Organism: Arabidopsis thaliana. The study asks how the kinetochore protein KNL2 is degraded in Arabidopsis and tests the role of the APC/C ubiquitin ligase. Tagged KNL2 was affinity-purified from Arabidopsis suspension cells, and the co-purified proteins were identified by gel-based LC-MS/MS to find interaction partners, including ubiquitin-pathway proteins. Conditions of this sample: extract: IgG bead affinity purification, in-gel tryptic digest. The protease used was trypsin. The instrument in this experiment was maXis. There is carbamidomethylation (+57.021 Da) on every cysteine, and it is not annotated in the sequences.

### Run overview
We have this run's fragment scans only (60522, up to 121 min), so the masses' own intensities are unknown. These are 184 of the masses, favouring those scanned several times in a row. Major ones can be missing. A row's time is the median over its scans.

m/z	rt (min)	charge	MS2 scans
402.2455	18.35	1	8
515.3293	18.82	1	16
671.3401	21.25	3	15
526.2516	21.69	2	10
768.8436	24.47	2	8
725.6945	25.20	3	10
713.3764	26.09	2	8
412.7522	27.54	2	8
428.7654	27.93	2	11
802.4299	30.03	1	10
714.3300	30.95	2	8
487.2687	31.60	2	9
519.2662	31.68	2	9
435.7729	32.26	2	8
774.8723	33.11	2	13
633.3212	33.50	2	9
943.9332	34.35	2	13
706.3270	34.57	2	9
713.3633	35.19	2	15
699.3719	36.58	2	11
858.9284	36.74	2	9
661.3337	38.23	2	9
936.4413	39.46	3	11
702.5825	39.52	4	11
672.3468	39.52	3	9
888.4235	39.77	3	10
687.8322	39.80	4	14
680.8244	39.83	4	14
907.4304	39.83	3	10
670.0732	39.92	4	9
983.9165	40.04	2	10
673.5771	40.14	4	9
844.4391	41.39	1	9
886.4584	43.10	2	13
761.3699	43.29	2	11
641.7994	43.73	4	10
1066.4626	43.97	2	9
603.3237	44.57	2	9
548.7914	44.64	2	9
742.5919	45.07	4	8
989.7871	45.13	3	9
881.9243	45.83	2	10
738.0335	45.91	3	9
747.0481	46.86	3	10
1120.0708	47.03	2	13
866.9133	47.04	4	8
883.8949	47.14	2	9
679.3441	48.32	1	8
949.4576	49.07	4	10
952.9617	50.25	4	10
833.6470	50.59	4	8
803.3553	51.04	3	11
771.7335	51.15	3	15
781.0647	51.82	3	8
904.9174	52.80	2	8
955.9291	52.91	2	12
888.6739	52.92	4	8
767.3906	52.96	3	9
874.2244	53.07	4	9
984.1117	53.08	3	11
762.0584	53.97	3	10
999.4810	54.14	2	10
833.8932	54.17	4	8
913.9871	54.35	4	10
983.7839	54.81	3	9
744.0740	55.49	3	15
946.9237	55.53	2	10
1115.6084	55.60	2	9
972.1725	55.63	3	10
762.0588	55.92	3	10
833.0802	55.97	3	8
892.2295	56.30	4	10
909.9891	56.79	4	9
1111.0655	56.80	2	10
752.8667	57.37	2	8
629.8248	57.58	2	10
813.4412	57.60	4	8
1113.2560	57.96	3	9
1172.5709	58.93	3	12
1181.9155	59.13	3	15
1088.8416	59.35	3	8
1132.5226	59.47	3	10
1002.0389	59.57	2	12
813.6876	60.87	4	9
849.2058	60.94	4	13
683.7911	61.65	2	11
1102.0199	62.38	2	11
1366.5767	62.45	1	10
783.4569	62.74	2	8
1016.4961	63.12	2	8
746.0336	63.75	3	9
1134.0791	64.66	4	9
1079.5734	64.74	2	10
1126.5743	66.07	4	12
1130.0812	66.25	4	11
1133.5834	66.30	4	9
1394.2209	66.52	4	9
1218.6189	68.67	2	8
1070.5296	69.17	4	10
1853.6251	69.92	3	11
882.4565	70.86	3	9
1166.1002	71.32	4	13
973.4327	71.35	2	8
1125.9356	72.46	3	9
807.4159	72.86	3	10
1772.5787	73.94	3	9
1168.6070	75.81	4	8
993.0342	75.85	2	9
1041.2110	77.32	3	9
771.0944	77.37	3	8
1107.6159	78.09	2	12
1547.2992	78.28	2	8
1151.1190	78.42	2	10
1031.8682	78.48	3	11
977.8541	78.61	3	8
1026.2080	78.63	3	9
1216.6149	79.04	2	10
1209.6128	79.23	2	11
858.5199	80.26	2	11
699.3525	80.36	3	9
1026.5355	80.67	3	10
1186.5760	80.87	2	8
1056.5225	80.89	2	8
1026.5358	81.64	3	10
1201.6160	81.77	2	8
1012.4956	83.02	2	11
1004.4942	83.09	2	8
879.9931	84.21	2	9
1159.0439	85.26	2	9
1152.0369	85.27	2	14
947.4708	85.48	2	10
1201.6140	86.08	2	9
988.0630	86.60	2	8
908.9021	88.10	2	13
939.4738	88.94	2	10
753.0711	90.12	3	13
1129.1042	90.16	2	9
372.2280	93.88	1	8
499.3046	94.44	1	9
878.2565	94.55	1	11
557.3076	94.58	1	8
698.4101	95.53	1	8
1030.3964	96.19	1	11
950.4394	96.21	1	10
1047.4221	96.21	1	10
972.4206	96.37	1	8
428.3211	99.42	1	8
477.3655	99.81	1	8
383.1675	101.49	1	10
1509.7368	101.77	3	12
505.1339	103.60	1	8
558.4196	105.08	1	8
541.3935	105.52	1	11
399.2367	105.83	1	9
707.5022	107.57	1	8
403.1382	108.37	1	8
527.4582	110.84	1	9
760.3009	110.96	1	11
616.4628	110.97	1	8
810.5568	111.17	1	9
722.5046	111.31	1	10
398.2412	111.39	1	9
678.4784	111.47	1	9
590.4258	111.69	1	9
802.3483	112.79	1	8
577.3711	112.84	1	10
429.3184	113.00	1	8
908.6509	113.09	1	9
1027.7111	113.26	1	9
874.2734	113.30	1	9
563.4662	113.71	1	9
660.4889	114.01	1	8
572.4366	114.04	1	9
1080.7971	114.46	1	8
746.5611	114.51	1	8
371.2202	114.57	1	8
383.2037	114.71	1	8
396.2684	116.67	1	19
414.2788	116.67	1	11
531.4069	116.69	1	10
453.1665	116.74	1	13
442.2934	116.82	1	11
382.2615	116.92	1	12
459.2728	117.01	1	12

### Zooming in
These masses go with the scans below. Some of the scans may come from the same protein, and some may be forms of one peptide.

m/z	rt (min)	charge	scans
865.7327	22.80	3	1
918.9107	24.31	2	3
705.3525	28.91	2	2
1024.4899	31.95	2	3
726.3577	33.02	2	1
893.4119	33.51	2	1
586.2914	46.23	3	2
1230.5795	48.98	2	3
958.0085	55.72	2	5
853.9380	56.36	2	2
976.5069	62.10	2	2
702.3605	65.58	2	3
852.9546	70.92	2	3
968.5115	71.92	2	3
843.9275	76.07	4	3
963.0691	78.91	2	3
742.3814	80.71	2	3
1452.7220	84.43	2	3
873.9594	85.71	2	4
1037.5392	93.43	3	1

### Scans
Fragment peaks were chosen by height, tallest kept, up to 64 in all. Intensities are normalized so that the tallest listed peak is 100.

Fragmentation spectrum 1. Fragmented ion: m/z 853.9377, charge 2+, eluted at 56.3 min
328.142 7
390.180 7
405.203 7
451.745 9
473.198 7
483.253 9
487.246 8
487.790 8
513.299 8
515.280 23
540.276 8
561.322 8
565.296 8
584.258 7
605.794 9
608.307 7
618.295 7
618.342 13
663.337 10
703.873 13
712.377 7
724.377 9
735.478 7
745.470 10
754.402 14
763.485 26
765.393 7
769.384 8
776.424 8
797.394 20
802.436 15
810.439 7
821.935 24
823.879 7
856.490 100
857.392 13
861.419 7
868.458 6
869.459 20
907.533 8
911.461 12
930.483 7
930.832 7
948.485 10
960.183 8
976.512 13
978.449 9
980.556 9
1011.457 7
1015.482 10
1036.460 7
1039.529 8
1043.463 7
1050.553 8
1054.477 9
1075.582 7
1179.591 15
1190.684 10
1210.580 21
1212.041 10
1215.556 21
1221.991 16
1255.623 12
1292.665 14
Best hit: LPGM(ox)IDEGDVLVFASK, probability 90%
What each peak is:
| m/z | ion |
|---|---|
| 745.47 | y7-H2O |
| 763.49 | y7 |
| 765.39 | y15-CH4SO++ |
| 797.39 | y15++ |
| 821.94 | parent-CH4SO++ |
| 1015.48 | a10 |
| 1043.46 | b10 |
| 1179.59 | y11 |
| 1255.62 | b12 |
| 1292.67 | y12 |

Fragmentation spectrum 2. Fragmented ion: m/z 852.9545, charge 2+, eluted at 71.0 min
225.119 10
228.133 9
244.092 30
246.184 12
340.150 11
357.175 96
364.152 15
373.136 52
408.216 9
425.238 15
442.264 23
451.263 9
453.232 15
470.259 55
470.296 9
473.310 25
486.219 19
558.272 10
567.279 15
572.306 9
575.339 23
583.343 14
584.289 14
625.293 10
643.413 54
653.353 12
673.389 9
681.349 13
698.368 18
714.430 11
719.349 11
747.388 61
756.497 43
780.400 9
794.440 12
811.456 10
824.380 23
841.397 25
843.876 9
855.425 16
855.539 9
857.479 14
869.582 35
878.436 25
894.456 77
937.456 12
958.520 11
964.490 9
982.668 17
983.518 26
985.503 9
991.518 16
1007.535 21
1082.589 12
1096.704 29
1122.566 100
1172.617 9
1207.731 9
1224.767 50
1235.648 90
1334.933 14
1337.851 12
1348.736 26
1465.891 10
Best hit: LNEILDLFGDSLEVK, probability 99%
What each peak is:
| m/z | ion |
|---|---|
| 228.13 | b2 |
| 244.09 | int(NE) |
| 246.18 | y2 |
| 340.15 | b3-NH3 |
| 357.18 | b3 |
| 442.26 | a4 |
| 453.23 | b4-NH3 |
| 470.26 | b4 |
| 470.30 | y4-H2O |
| 575.34 | y5 |
| 583.34 | b5 |
| 681.35 | b6-NH3 |
| 698.37 | b6 |
| 747.39 | y7 |
| 811.46 | b7 |
| 894.46 | y8 |
| 958.52 | b8 |
| 1007.54 | y9 |
| 1122.57 | y10 |
| 1235.65 | y11 |
| 1348.74 | y12 |

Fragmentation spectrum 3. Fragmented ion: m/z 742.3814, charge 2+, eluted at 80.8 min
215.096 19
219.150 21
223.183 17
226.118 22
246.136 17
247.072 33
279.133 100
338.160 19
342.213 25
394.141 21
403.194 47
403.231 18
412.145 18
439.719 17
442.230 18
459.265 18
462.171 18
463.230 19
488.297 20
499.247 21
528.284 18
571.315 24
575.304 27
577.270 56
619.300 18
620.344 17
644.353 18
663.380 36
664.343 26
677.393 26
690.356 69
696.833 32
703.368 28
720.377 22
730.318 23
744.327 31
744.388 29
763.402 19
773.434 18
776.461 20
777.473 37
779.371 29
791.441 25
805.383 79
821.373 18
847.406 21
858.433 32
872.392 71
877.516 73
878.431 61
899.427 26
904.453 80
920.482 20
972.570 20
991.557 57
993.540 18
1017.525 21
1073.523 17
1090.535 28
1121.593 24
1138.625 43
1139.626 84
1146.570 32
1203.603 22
Best hit: MDVFNTFIDLLR, probability 85%
What each peak is:
| m/z | ion |
|---|---|
| 247.07 | b2 |
| 776.46 | y6 |
| 877.52 | y7 |
| 991.56 | y8 |
| 1121.59 | y9-NH3 |
| 1138.63 | y9 |

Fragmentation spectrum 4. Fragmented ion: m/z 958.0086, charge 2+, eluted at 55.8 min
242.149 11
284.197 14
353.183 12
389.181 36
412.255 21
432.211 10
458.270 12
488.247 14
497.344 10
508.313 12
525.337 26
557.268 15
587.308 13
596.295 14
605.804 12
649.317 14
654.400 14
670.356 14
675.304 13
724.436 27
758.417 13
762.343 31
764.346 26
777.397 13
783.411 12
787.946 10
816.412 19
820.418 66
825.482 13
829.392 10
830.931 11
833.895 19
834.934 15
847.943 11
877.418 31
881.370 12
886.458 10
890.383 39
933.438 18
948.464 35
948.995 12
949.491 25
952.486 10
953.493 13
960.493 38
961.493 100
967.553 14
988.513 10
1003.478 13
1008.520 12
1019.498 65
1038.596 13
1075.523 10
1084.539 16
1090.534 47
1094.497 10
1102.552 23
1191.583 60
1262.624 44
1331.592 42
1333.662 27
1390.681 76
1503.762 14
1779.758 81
Best hit: GIIQLGAATAAALDESQSAK, probability 99%
What each peak is:
| m/z | ion |
|---|---|
| 242.15 | int(IQ) |
| 284.20 | b3 |
| 412.26 | b4 |
| 497.34 | a5 |
| 508.31 | b5-NH3 |
| 525.34 | b5 |
| 596.30 | y12++ |
| 649.32 | y6 |
| 724.44 | b8 |
| 764.35 | y7 |
| 816.41 | y17++ |
| 825.48 | b9 |
| 877.42 | y8 |
| 948.46 | y9 |
| 949.00 | parent-H2O++ |
| 949.49 | parent-NH3++ |
| 967.55 | b11 |
| 1019.50 | y10 |
| 1038.60 | b12 |
| 1090.53 | y11 |
| 1191.58 | y12 |
| 1262.62 | y13 |
| 1333.66 | y14 |
| 1390.68 | y15 |
| 1503.76 | y16 |

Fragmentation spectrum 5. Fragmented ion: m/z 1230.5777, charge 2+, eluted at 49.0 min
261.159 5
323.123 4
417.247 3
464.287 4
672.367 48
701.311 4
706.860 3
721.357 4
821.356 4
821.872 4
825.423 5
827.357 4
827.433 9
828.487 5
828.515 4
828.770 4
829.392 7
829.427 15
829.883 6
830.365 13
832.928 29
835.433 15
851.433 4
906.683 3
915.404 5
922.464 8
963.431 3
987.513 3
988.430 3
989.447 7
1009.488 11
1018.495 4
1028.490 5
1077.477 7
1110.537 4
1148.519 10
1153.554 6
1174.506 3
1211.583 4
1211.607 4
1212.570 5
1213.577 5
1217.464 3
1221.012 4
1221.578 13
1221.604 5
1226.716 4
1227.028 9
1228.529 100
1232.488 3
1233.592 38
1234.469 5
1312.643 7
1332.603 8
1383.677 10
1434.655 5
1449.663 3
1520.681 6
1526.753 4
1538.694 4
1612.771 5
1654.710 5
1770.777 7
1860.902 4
Best hit: (ac)-ATQGEATFSAAATTTSSYPTGGVGGK, probability 99%
What each peak is:
| m/z | ion |
|---|---|
| 261.16 | y3 |
| 417.25 | y5 |
| 672.37 | y8 |
| 701.31 | b7 |
| 830.37 | b8-H2O |
| 835.43 | y9 |
| 922.46 | y10 |
| 988.43 | b10-H2O |
| 1009.49 | y11 |
| 1077.48 | b11 |
| 1110.54 | y12 |
| 1148.52 | b12 |
| 1211.58 | y13 |
| 1221.58 | parent-H2O++ |
| 1312.64 | y14 |
| 1332.60 | b14-H2O |
| 1383.68 | y15 |
| 1434.66 | b15-NH3 |
| 1520.68 | b16-H2O |
| 1538.69 | b16 |
| 1612.77 | y18 |
| 1770.78 | b18-H2O |
| 1860.90 | y20 |

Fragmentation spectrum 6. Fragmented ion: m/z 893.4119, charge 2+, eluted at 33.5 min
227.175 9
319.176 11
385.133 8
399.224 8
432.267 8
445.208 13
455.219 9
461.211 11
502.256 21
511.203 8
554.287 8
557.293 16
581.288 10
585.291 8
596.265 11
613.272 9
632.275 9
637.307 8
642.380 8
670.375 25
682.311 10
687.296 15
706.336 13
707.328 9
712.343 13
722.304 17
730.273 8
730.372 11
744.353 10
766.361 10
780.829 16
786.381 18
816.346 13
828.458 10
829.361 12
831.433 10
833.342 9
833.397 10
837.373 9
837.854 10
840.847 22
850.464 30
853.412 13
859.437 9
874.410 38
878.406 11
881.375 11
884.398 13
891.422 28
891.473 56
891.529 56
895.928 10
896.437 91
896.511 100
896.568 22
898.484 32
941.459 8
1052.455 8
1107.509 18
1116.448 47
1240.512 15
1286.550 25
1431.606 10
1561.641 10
Best hit: ILEGSGIGNEEYETM(ox)K, probability 90%
What each peak is:
| m/z | ion |
|---|---|
| 227.18 | b2 |
| 557.29 | b6 |
| 642.38 | a7 |
| 670.38 | b7 |
| 687.30 | y5 |
| 816.35 | y6 |
| 884.40 | parent-H2O++ |
| 1052.46 | y9-CH4SO |
| 1116.45 | y9 |
| 1286.55 | y11 |

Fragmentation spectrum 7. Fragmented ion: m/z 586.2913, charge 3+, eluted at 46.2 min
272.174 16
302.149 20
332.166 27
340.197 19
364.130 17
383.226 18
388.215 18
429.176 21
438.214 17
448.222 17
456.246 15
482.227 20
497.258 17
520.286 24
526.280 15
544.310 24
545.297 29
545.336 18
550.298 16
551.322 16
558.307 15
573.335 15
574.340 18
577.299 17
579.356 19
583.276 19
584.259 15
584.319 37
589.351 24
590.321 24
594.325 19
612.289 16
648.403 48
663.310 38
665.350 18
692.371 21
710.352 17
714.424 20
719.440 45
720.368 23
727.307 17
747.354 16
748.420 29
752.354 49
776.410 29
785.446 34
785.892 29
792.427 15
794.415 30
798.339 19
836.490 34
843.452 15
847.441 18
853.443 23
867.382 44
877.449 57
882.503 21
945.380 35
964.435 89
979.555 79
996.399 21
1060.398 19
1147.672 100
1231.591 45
Best hit: WPNKPGIPDSDLFDR, probability 90%
What each peak is:
| m/z | ion |
|---|---|
| 332.17 | b6-NH3++ |
| 340.20 | int(PNK) |
| 388.22 | b7-H2O++ |
| 526.28 | b4 |
| 550.30 | y4 |
| 752.35 | y6 |
| 776.41 | b7-NH3 |
| 785.89 | y14++ |
| 867.38 | y7 |
| 964.44 | y8 |
| 1231.59 | y11 |

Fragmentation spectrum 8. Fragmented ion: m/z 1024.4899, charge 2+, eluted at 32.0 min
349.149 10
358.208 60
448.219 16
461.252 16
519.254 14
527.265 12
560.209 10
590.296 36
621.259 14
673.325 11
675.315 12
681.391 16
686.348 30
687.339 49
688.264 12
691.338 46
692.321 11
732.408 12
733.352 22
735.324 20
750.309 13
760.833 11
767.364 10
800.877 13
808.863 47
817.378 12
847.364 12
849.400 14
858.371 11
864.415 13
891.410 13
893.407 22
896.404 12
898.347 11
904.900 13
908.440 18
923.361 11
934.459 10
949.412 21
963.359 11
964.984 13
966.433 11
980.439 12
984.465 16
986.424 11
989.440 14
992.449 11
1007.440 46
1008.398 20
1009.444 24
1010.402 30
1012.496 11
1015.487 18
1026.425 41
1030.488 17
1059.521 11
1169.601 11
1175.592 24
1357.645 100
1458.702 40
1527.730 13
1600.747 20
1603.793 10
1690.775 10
Best hit: NSFVAATPSNPQNQAYPNK, probability 90%
What each peak is:
| m/z | ion |
|---|---|
| 349.15 | b3 |
| 358.21 | y3 |
| 448.22 | b4 |
| 519.25 | b5 |
| 590.30 | b6 |
| 673.33 | b7-H2O |
| 691.34 | b7 |
| 800.88 | y15++ |
| 817.38 | y7-NH3 |
| 1015.49 | parent-H2O++ |
| 1059.52 | y9 |
| 1357.65 | y12 |
| 1458.70 | y13 |
| 1527.73 | b15 |
| 1600.75 | y15 |
| 1690.78 | b16 |

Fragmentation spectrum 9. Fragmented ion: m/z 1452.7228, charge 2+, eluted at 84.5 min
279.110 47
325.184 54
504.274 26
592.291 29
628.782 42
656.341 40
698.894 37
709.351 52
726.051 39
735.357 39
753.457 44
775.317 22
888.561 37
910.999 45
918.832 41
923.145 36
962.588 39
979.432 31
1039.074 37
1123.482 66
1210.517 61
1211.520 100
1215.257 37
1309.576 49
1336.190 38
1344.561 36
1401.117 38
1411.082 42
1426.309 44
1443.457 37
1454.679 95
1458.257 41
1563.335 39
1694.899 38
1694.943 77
Best hit: LALAEALATALSQAAEAVSSGNSDASDATAK, probability 60%
What each peak is:
| m/z | ion |
|---|---|
| 592.29 | y6 |
| 753.46 | b8 |
| 979.43 | y10 |
| 1123.48 | y12 |
| 1210.52 | y13 |
| 1309.58 | y14 |
| 1694.94 | b18 |

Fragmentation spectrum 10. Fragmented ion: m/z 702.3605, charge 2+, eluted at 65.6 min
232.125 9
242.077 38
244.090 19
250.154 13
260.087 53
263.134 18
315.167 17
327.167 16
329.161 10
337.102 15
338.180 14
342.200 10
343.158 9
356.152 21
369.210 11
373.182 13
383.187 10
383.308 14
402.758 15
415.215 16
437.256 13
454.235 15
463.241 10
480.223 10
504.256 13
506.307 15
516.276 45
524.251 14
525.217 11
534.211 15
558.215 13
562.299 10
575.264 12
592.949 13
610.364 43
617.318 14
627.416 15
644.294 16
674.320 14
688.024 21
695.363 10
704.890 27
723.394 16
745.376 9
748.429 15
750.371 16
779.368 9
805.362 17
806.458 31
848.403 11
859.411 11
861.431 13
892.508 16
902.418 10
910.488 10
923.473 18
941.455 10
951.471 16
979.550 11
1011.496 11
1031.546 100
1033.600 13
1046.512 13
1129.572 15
Best hit: DSGLPEGIEAFLR, probability 90%
What each peak is:
| m/z | ion |
|---|---|
| 242.08 | b3-H2O |
| 260.09 | b3 |
| 506.31 | y4 |
| 516.28 | y9++ |
| 748.43 | y6 |
| 1031.55 | y9 |

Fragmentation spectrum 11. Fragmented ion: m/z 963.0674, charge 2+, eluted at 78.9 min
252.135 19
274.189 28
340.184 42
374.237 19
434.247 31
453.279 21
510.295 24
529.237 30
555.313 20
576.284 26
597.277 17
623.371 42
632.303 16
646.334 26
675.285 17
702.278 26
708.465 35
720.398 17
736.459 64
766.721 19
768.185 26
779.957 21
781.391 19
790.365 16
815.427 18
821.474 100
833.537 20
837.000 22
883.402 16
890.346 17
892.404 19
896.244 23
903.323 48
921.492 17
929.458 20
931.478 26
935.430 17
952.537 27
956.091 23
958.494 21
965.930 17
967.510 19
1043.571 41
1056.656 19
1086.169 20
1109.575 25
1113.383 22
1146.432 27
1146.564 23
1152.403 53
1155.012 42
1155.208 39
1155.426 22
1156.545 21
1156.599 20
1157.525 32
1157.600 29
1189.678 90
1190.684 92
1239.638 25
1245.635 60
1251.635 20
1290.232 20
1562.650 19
Best hit: GLLPELLPLLYDQTVIK, probability 90%
What each peak is:
| m/z | ion |
|---|---|
| 510.30 | b5 |
| 623.37 | b6 |
| 708.47 | a7 |
| 736.46 | b7 |
| 821.47 | y14++ |
| 1189.68 | y10 |
| 1190.68 | y10 iso1 |

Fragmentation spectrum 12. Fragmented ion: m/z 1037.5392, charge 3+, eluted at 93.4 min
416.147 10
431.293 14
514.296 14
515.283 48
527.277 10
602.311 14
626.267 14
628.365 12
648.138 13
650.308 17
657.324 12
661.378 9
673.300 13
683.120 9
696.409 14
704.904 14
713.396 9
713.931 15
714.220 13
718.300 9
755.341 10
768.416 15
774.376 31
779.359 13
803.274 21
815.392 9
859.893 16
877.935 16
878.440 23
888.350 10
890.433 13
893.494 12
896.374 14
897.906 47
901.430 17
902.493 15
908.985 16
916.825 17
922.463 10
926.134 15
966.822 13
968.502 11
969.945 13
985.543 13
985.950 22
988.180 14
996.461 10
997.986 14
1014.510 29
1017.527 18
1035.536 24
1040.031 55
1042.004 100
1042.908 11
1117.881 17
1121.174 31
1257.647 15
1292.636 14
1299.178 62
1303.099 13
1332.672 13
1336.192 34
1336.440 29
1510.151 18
Best hit: unidentified

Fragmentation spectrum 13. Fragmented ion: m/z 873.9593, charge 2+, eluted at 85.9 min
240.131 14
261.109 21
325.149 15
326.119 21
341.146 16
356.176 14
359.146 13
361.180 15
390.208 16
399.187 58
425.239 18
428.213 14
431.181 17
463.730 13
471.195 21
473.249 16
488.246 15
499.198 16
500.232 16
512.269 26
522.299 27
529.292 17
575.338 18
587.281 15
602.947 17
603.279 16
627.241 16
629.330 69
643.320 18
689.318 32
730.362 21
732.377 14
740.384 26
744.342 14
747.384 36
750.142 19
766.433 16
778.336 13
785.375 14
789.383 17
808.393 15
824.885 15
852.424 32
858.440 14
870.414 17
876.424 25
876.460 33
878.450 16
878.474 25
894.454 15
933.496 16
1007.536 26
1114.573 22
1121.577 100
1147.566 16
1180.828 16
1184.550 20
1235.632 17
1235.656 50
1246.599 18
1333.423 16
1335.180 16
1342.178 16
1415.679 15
Best hit: (ac)-LNEILDLFGDSLEVK, probability 40%
What each peak is:
| m/z | ion |
|---|---|
| 399.19 | b3 |
| 512.27 | b4 |
| 575.34 | y5 |
| 730.36 | y7-NH3 |
| 740.38 | b6 |
| 747.38 | y7 |
| 894.45 | y8 |
| 1007.54 | y9 |
| 1235.66 | y11 |

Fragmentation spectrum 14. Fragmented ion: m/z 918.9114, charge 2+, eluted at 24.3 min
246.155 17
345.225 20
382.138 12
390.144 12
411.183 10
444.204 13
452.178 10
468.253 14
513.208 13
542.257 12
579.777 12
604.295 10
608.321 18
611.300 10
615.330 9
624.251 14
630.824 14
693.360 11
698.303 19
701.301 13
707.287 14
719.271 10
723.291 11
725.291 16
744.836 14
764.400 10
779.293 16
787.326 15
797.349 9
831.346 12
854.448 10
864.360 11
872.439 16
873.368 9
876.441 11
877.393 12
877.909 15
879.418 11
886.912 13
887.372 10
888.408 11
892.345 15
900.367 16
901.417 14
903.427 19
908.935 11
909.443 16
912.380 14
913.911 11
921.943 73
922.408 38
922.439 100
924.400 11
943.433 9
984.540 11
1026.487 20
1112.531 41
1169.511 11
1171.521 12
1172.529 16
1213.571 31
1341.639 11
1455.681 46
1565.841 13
Best hit: AYM(ox)GGQTSSSSSQGFVAR, probability 90%
What each peak is:
| m/z | ion |
|---|---|
| 246.16 | y2 |
| 345.23 | y3 |
| 382.14 | b3 |
| 390.14 | int(M(ox)GGQ) |
| 624.25 | b6 |
| 707.29 | b7-H2O |
| 725.29 | b7 |
| 764.40 | y7 |
| 886.91 | parent-CH4SO++ |
| 1112.53 | y11 |
| 1213.57 | y12 |
| 1341.64 | y13 |
| 1455.68 | y15 |

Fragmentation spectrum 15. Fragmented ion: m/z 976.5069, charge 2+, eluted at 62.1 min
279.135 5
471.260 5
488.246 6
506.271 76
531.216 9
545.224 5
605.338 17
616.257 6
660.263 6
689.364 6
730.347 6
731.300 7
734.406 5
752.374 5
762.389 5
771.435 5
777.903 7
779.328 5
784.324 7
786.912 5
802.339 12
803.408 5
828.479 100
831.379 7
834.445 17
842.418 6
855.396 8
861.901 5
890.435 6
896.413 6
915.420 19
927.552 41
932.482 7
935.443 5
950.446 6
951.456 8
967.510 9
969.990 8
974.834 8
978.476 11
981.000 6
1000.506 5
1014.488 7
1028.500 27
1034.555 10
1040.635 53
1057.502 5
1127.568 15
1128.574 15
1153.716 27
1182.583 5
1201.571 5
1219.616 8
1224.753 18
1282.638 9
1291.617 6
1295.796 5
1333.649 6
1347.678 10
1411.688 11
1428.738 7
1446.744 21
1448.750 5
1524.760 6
Best hit: GLGSLLETM(ox)SLTGAVPSFR, probability 99%
What each peak is:
| m/z | ion |
|---|---|
| 506.27 | y4 |
| 605.34 | y5 |
| 834.45 | y8 |
| 967.51 | parent-H2O++ |
| 1034.56 | y10 |
| 1219.62 | b12 |
| 1282.64 | y12 |
| 1347.68 | b14 |
| 1411.69 | y13 |
| 1428.74 | b15-H2O |
| 1446.74 | b15 |
| 1524.76 | y14 |

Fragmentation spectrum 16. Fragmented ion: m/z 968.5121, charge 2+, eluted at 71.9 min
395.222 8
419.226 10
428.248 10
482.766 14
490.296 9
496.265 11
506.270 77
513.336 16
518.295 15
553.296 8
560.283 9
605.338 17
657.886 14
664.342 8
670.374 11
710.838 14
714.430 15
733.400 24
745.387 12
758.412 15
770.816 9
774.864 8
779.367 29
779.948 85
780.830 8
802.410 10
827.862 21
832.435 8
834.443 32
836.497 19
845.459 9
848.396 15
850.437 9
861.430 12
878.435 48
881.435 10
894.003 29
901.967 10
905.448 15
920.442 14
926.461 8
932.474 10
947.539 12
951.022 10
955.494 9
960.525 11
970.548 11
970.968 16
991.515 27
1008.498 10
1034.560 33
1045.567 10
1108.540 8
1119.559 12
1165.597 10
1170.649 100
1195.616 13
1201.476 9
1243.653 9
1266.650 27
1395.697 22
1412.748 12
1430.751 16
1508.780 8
Relative to scan 15, this peptide measures about 15.99 Da lighter. The peaks in common include scan 15's y4, y5, y8 and y10. Moved by the same mass: scan 15's b15 to 1430.75, y12 to 1266.65, y13 to 1395.70, y14 to 1508.78.
Best hit: GLGSLLETMSLTGAVPSFR, probability 99%
What each peak is:
| m/z | ion |
|---|---|
| 428.25 | b5 |
| 506.27 | y4 |
| 605.34 | y5 |
| 670.37 | b7 |
| 733.40 | y7 |
| 834.44 | y8 |
| 947.54 | y9 |
| 1034.56 | y10 |
| 1165.60 | y11 |
| 1266.65 | y12 |
| 1395.70 | y13 |
| 1412.75 | b15-H2O |
| 1430.75 | b15 |
| 1508.78 | y14 |

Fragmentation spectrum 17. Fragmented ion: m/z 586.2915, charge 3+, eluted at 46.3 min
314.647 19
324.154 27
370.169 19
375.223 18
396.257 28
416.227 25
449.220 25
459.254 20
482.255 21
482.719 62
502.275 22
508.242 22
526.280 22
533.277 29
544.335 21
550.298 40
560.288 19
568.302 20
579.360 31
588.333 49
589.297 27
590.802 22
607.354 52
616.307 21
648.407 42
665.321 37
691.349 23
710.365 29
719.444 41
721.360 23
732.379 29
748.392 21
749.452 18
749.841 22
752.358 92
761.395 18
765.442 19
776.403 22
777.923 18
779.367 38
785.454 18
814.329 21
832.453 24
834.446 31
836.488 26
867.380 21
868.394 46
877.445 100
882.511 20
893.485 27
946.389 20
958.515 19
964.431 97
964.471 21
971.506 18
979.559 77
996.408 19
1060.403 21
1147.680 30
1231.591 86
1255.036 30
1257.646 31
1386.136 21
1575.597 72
Same precursor as scan 7 and at about the same time. Recurring here: scan 7's b4, y4, y6, y7, y8 and y11.
Best hit: WPNKPGIPDSDLFDR, probability 90%
What each peak is:
| m/z | ion |
|---|---|
| 396.26 | int(KPGI) |
| 482.72 | y8++ |
| 526.28 | b4 |
| 533.28 | y4-NH3 |
| 550.30 | y4 |
| 607.35 | int(PNKPGI) |
| 616.31 | y11++ |
| 665.32 | y5 |
| 752.36 | y6 |
| 776.40 | b7-NH3 |
| 867.38 | y7 |
| 964.43 | y8 |
| 1231.59 | y11 |

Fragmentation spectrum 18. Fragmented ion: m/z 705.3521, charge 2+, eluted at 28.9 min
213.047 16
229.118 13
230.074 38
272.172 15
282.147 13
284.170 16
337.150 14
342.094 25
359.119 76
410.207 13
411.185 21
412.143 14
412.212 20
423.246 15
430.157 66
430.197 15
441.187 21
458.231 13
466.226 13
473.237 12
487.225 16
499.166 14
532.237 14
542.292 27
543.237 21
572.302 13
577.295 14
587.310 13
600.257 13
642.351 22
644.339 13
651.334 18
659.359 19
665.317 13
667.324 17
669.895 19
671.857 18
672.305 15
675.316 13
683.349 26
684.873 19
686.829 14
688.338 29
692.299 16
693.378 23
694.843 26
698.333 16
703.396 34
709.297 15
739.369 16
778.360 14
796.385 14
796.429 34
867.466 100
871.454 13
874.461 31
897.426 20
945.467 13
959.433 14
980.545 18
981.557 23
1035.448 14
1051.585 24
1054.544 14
Best hit: DNEAIAINDAVHK, probability 99%
What each peak is:
| m/z | ion |
|---|---|
| 213.05 | b2-NH3 |
| 230.07 | b2 |
| 284.17 | y2 |
| 342.09 | b3-NH3 |
| 359.12 | b3 |
| 412.14 | b4-H2O |
| 430.16 | b4 |
| 543.24 | b5 |
| 683.35 | y6 |
| 796.43 | y7 |
| 867.47 | y8 |
| 980.55 | y9 |
| 1051.59 | y10 |

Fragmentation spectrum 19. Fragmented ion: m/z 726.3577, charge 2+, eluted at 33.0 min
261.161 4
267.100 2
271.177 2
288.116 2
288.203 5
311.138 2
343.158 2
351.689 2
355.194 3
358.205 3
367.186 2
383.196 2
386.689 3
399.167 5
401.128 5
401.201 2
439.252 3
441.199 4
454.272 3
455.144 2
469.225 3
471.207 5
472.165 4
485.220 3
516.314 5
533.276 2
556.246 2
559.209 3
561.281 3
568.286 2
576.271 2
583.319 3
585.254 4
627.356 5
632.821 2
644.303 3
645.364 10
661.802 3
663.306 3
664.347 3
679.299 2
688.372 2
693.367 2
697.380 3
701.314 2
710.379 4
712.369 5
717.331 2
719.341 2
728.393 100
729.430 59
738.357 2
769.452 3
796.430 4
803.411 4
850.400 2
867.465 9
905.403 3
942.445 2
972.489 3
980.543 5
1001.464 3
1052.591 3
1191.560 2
Best hit: (ac)-DNEAIAINDAVHK, probability 30%
What each peak is:
| m/z | ion |
|---|---|
| 401.13 | b3 |
| 454.27 | y4 |
| 455.14 | b4-NH3 |
| 472.17 | b4 |
| 585.25 | b5 |
| 644.30 | b12-H2O++ |
| 796.43 | y7 |
| 867.47 | y8 |
| 980.54 | y9 |

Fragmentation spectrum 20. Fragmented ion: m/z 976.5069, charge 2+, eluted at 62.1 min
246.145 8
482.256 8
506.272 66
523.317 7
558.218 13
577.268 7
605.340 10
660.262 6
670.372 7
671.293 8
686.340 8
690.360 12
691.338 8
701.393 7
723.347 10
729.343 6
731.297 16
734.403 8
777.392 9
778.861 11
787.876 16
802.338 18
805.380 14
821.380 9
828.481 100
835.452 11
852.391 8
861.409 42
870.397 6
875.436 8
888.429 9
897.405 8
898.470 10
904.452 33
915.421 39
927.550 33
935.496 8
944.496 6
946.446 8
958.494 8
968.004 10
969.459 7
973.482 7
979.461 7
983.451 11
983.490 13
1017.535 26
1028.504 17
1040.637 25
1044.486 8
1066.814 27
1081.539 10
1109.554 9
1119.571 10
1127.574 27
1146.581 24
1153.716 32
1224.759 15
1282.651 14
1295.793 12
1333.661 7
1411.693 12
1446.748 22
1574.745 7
Same precursor as scan 15 and at about the same time. The peaks in common include that scan's b15, y4, y5, y12 and y13.
Best hit: GLGSLLETM(ox)SLTGAVPSFR, probability 60%
What each peak is:
| m/z | ion |
|---|---|
| 506.27 | y4 |
| 523.32 | b6-H2O |
| 605.34 | y5 |
| 670.37 | b7 |
| 968.00 | parent-NH3++ |
| 1017.54 | y10-NH3 |
| 1282.65 | y12 |
| 1411.69 | y13 |
| 1446.75 | b15 |

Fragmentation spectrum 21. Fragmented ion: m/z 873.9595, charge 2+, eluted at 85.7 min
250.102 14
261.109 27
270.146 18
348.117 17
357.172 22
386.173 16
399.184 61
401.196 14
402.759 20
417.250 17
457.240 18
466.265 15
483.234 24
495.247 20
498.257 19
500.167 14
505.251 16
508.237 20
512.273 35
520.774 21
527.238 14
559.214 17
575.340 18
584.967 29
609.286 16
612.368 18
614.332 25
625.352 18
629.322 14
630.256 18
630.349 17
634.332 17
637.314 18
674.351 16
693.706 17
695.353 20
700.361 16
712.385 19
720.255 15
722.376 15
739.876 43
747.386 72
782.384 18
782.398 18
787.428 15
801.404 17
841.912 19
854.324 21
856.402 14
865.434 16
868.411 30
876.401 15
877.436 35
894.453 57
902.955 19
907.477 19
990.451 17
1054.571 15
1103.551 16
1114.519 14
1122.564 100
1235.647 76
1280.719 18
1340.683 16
Relative to scan 2, this peptide measures about 42.01 Da heavier. Shared peaks include that scan's y5, y7, y8, y10 and y11. Shifted by that mass: scan 2's b2 to 270.15, b3 to 399.18, b4 to 512.27, b5 to 625.35.
Best hit: (ac)-LNEILDLFGDSLEVK, probability 90%
What each peak is:
| m/z | ion |
|---|---|
| 270.15 | b2 |
| 399.18 | b3 |
| 495.25 | b4-NH3 |
| 512.27 | b4 |
| 575.34 | y5 |
| 625.35 | b5 |
| 722.38 | b6-H2O |
| 747.39 | y7 |
| 865.43 | parent-NH3++ |
| 877.44 | y8-NH3 |
| 894.45 | y8 |
| 1122.56 | y10 |
| 1235.65 | y11 |

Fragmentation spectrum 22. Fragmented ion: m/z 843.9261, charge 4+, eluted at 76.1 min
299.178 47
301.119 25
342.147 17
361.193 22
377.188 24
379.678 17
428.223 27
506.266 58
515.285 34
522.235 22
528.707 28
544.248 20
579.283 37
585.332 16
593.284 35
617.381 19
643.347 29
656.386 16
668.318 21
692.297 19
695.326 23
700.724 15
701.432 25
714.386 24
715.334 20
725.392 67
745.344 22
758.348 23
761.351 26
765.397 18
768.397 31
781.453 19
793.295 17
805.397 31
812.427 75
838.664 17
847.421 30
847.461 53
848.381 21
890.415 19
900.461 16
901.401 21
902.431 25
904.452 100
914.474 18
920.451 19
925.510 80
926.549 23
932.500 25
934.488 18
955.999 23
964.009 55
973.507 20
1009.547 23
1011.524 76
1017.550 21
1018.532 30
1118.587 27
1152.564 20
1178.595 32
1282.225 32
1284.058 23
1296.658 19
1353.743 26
Best hit: not identified

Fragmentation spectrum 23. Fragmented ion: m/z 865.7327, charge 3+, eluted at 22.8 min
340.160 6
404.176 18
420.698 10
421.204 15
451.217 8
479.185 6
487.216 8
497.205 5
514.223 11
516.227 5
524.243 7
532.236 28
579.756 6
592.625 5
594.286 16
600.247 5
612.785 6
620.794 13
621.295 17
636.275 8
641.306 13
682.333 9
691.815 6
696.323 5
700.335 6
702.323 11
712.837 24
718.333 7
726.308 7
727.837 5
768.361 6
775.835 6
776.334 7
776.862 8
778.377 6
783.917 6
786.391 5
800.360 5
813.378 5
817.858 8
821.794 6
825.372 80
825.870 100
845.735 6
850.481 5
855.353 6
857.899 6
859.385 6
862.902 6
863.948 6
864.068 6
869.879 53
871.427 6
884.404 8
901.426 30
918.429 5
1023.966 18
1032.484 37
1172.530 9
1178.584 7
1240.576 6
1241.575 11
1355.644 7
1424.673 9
Best hit: SSTQQPAQTNQPSPNQPADNVEEK, probability 90%
What each peak is:
| m/z | ion |
|---|---|
| 340.16 | int(NQP) |
| 404.18 | b4 |
| 451.22 | y8++ |
| 514.22 | b5-H2O |
| 524.24 | int(PSPNQ) |
| 532.24 | b5 |
| 620.79 | y11++ |
| 621.30 | int(PSPNQP) |
| 700.34 | b7 |
| 712.84 | y13++ |
| 768.36 | y14-NH3++ |
| 776.86 | y14++ |
| 825.37 | y15-NH3++ |
| 825.87 | y15-NH3++ iso1 |
| 884.40 | y16++ |
| 901.43 | y8 |
| 1023.97 | y19-NH3++ |
| 1032.48 | y19++ |
| 1240.58 | y11 |
| 1355.64 | b13 |
| 1424.67 | y13 |

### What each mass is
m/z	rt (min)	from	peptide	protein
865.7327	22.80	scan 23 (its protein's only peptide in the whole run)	SSTQQPAQTNQPSPNQPADNVEEK	DNAJ heat shock N-terminal domain-containing protein (A0A1P8AM23) (rests on one peptide)
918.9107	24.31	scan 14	AYM(ox)GGQTSSSSSQGFVAR	Nucleoporin-like protein (F4K465)
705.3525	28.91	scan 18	DNEAIAINDAVHK	At5g26760
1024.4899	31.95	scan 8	NSFVAATPSNPQNQAYPNK	RH24
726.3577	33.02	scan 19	(ac)-DNEAIAINDAVHK (only a guess)	At5g26760, if the peptide is right
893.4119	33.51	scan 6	ILEGSGIGNEEYETM(ox)K	At5g26760
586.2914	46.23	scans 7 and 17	WPNKPGIPDSDLFDR	At5g26760
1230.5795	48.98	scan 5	(ac)-ATQGEATFSAAATTTSSYPTGGVGGK	Nucleoporin-like protein (F4K465)
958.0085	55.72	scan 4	GIIQLGAATAAALDESQSAK	MIP3
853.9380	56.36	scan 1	LPGM(ox)IDEGDVLVFASK	RH24
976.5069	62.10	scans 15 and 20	GLGSLLETM(ox)SLTGAVPSFR	At5g26760
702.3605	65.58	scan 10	DSGLPEGIEAFLR	MIP3
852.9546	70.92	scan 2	LNEILDLFGDSLEVK	At5g26760
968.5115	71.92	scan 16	GLGSLLETMSLTGAVPSFR	At5g26760
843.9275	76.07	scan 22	unlabelled	-
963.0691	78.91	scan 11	GLLPELLPLLYDQTVIK	CAND1
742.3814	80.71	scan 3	MDVFNTFIDLLR	CAND1
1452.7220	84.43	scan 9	LALAEALATALSQAAEAVSSGNSDASDATAK (uncertain)	At5g26760, if the peptide is right
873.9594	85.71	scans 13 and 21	(ac)-LNEILDLFGDSLEVK	At5g26760
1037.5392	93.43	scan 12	unlabelled	-

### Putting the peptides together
- Scans 1 and 8: 2 peptides of DEAD-box ATP-dependent RNA helicase 24 (RH24, O22907). These scans cover residues 467-482 and 681-699 of its 760 residues.
- Scans 2, 6, 7, 15, 16, 17, 18 and 21: 5 peptides of Putative RNA polymerase II subunit B1 CTD phosphatase RPAP2 homolog (At5g26760, F4K1B1). These scans cover residues 4-16, 122-136, 535-549, 651-669 and 702-717 of its 735 residues. Scans 9, 13, 19 and 20 may belong here too.
- Scans 3 and 11: 2 peptides of Cullin-associated NEDD8-dissociated protein 1 (CAND1, Q8L5Y6). These scans cover residues 389-400 and 1043-1059 of its 1219 residues.
- Scans 4 and 10: 2 peptides of Sec1 family domain-containing protein MIP3 (MIP3, F4IP69). These scans cover residues 371-383 and 492-511 of its 838 residues.
- Scans 5 and 14: 2 peptides of Nucleoporin-like protein (At5g20200, F4K465). These scans cover residues 2-27 and 262-279 of its 762 residues.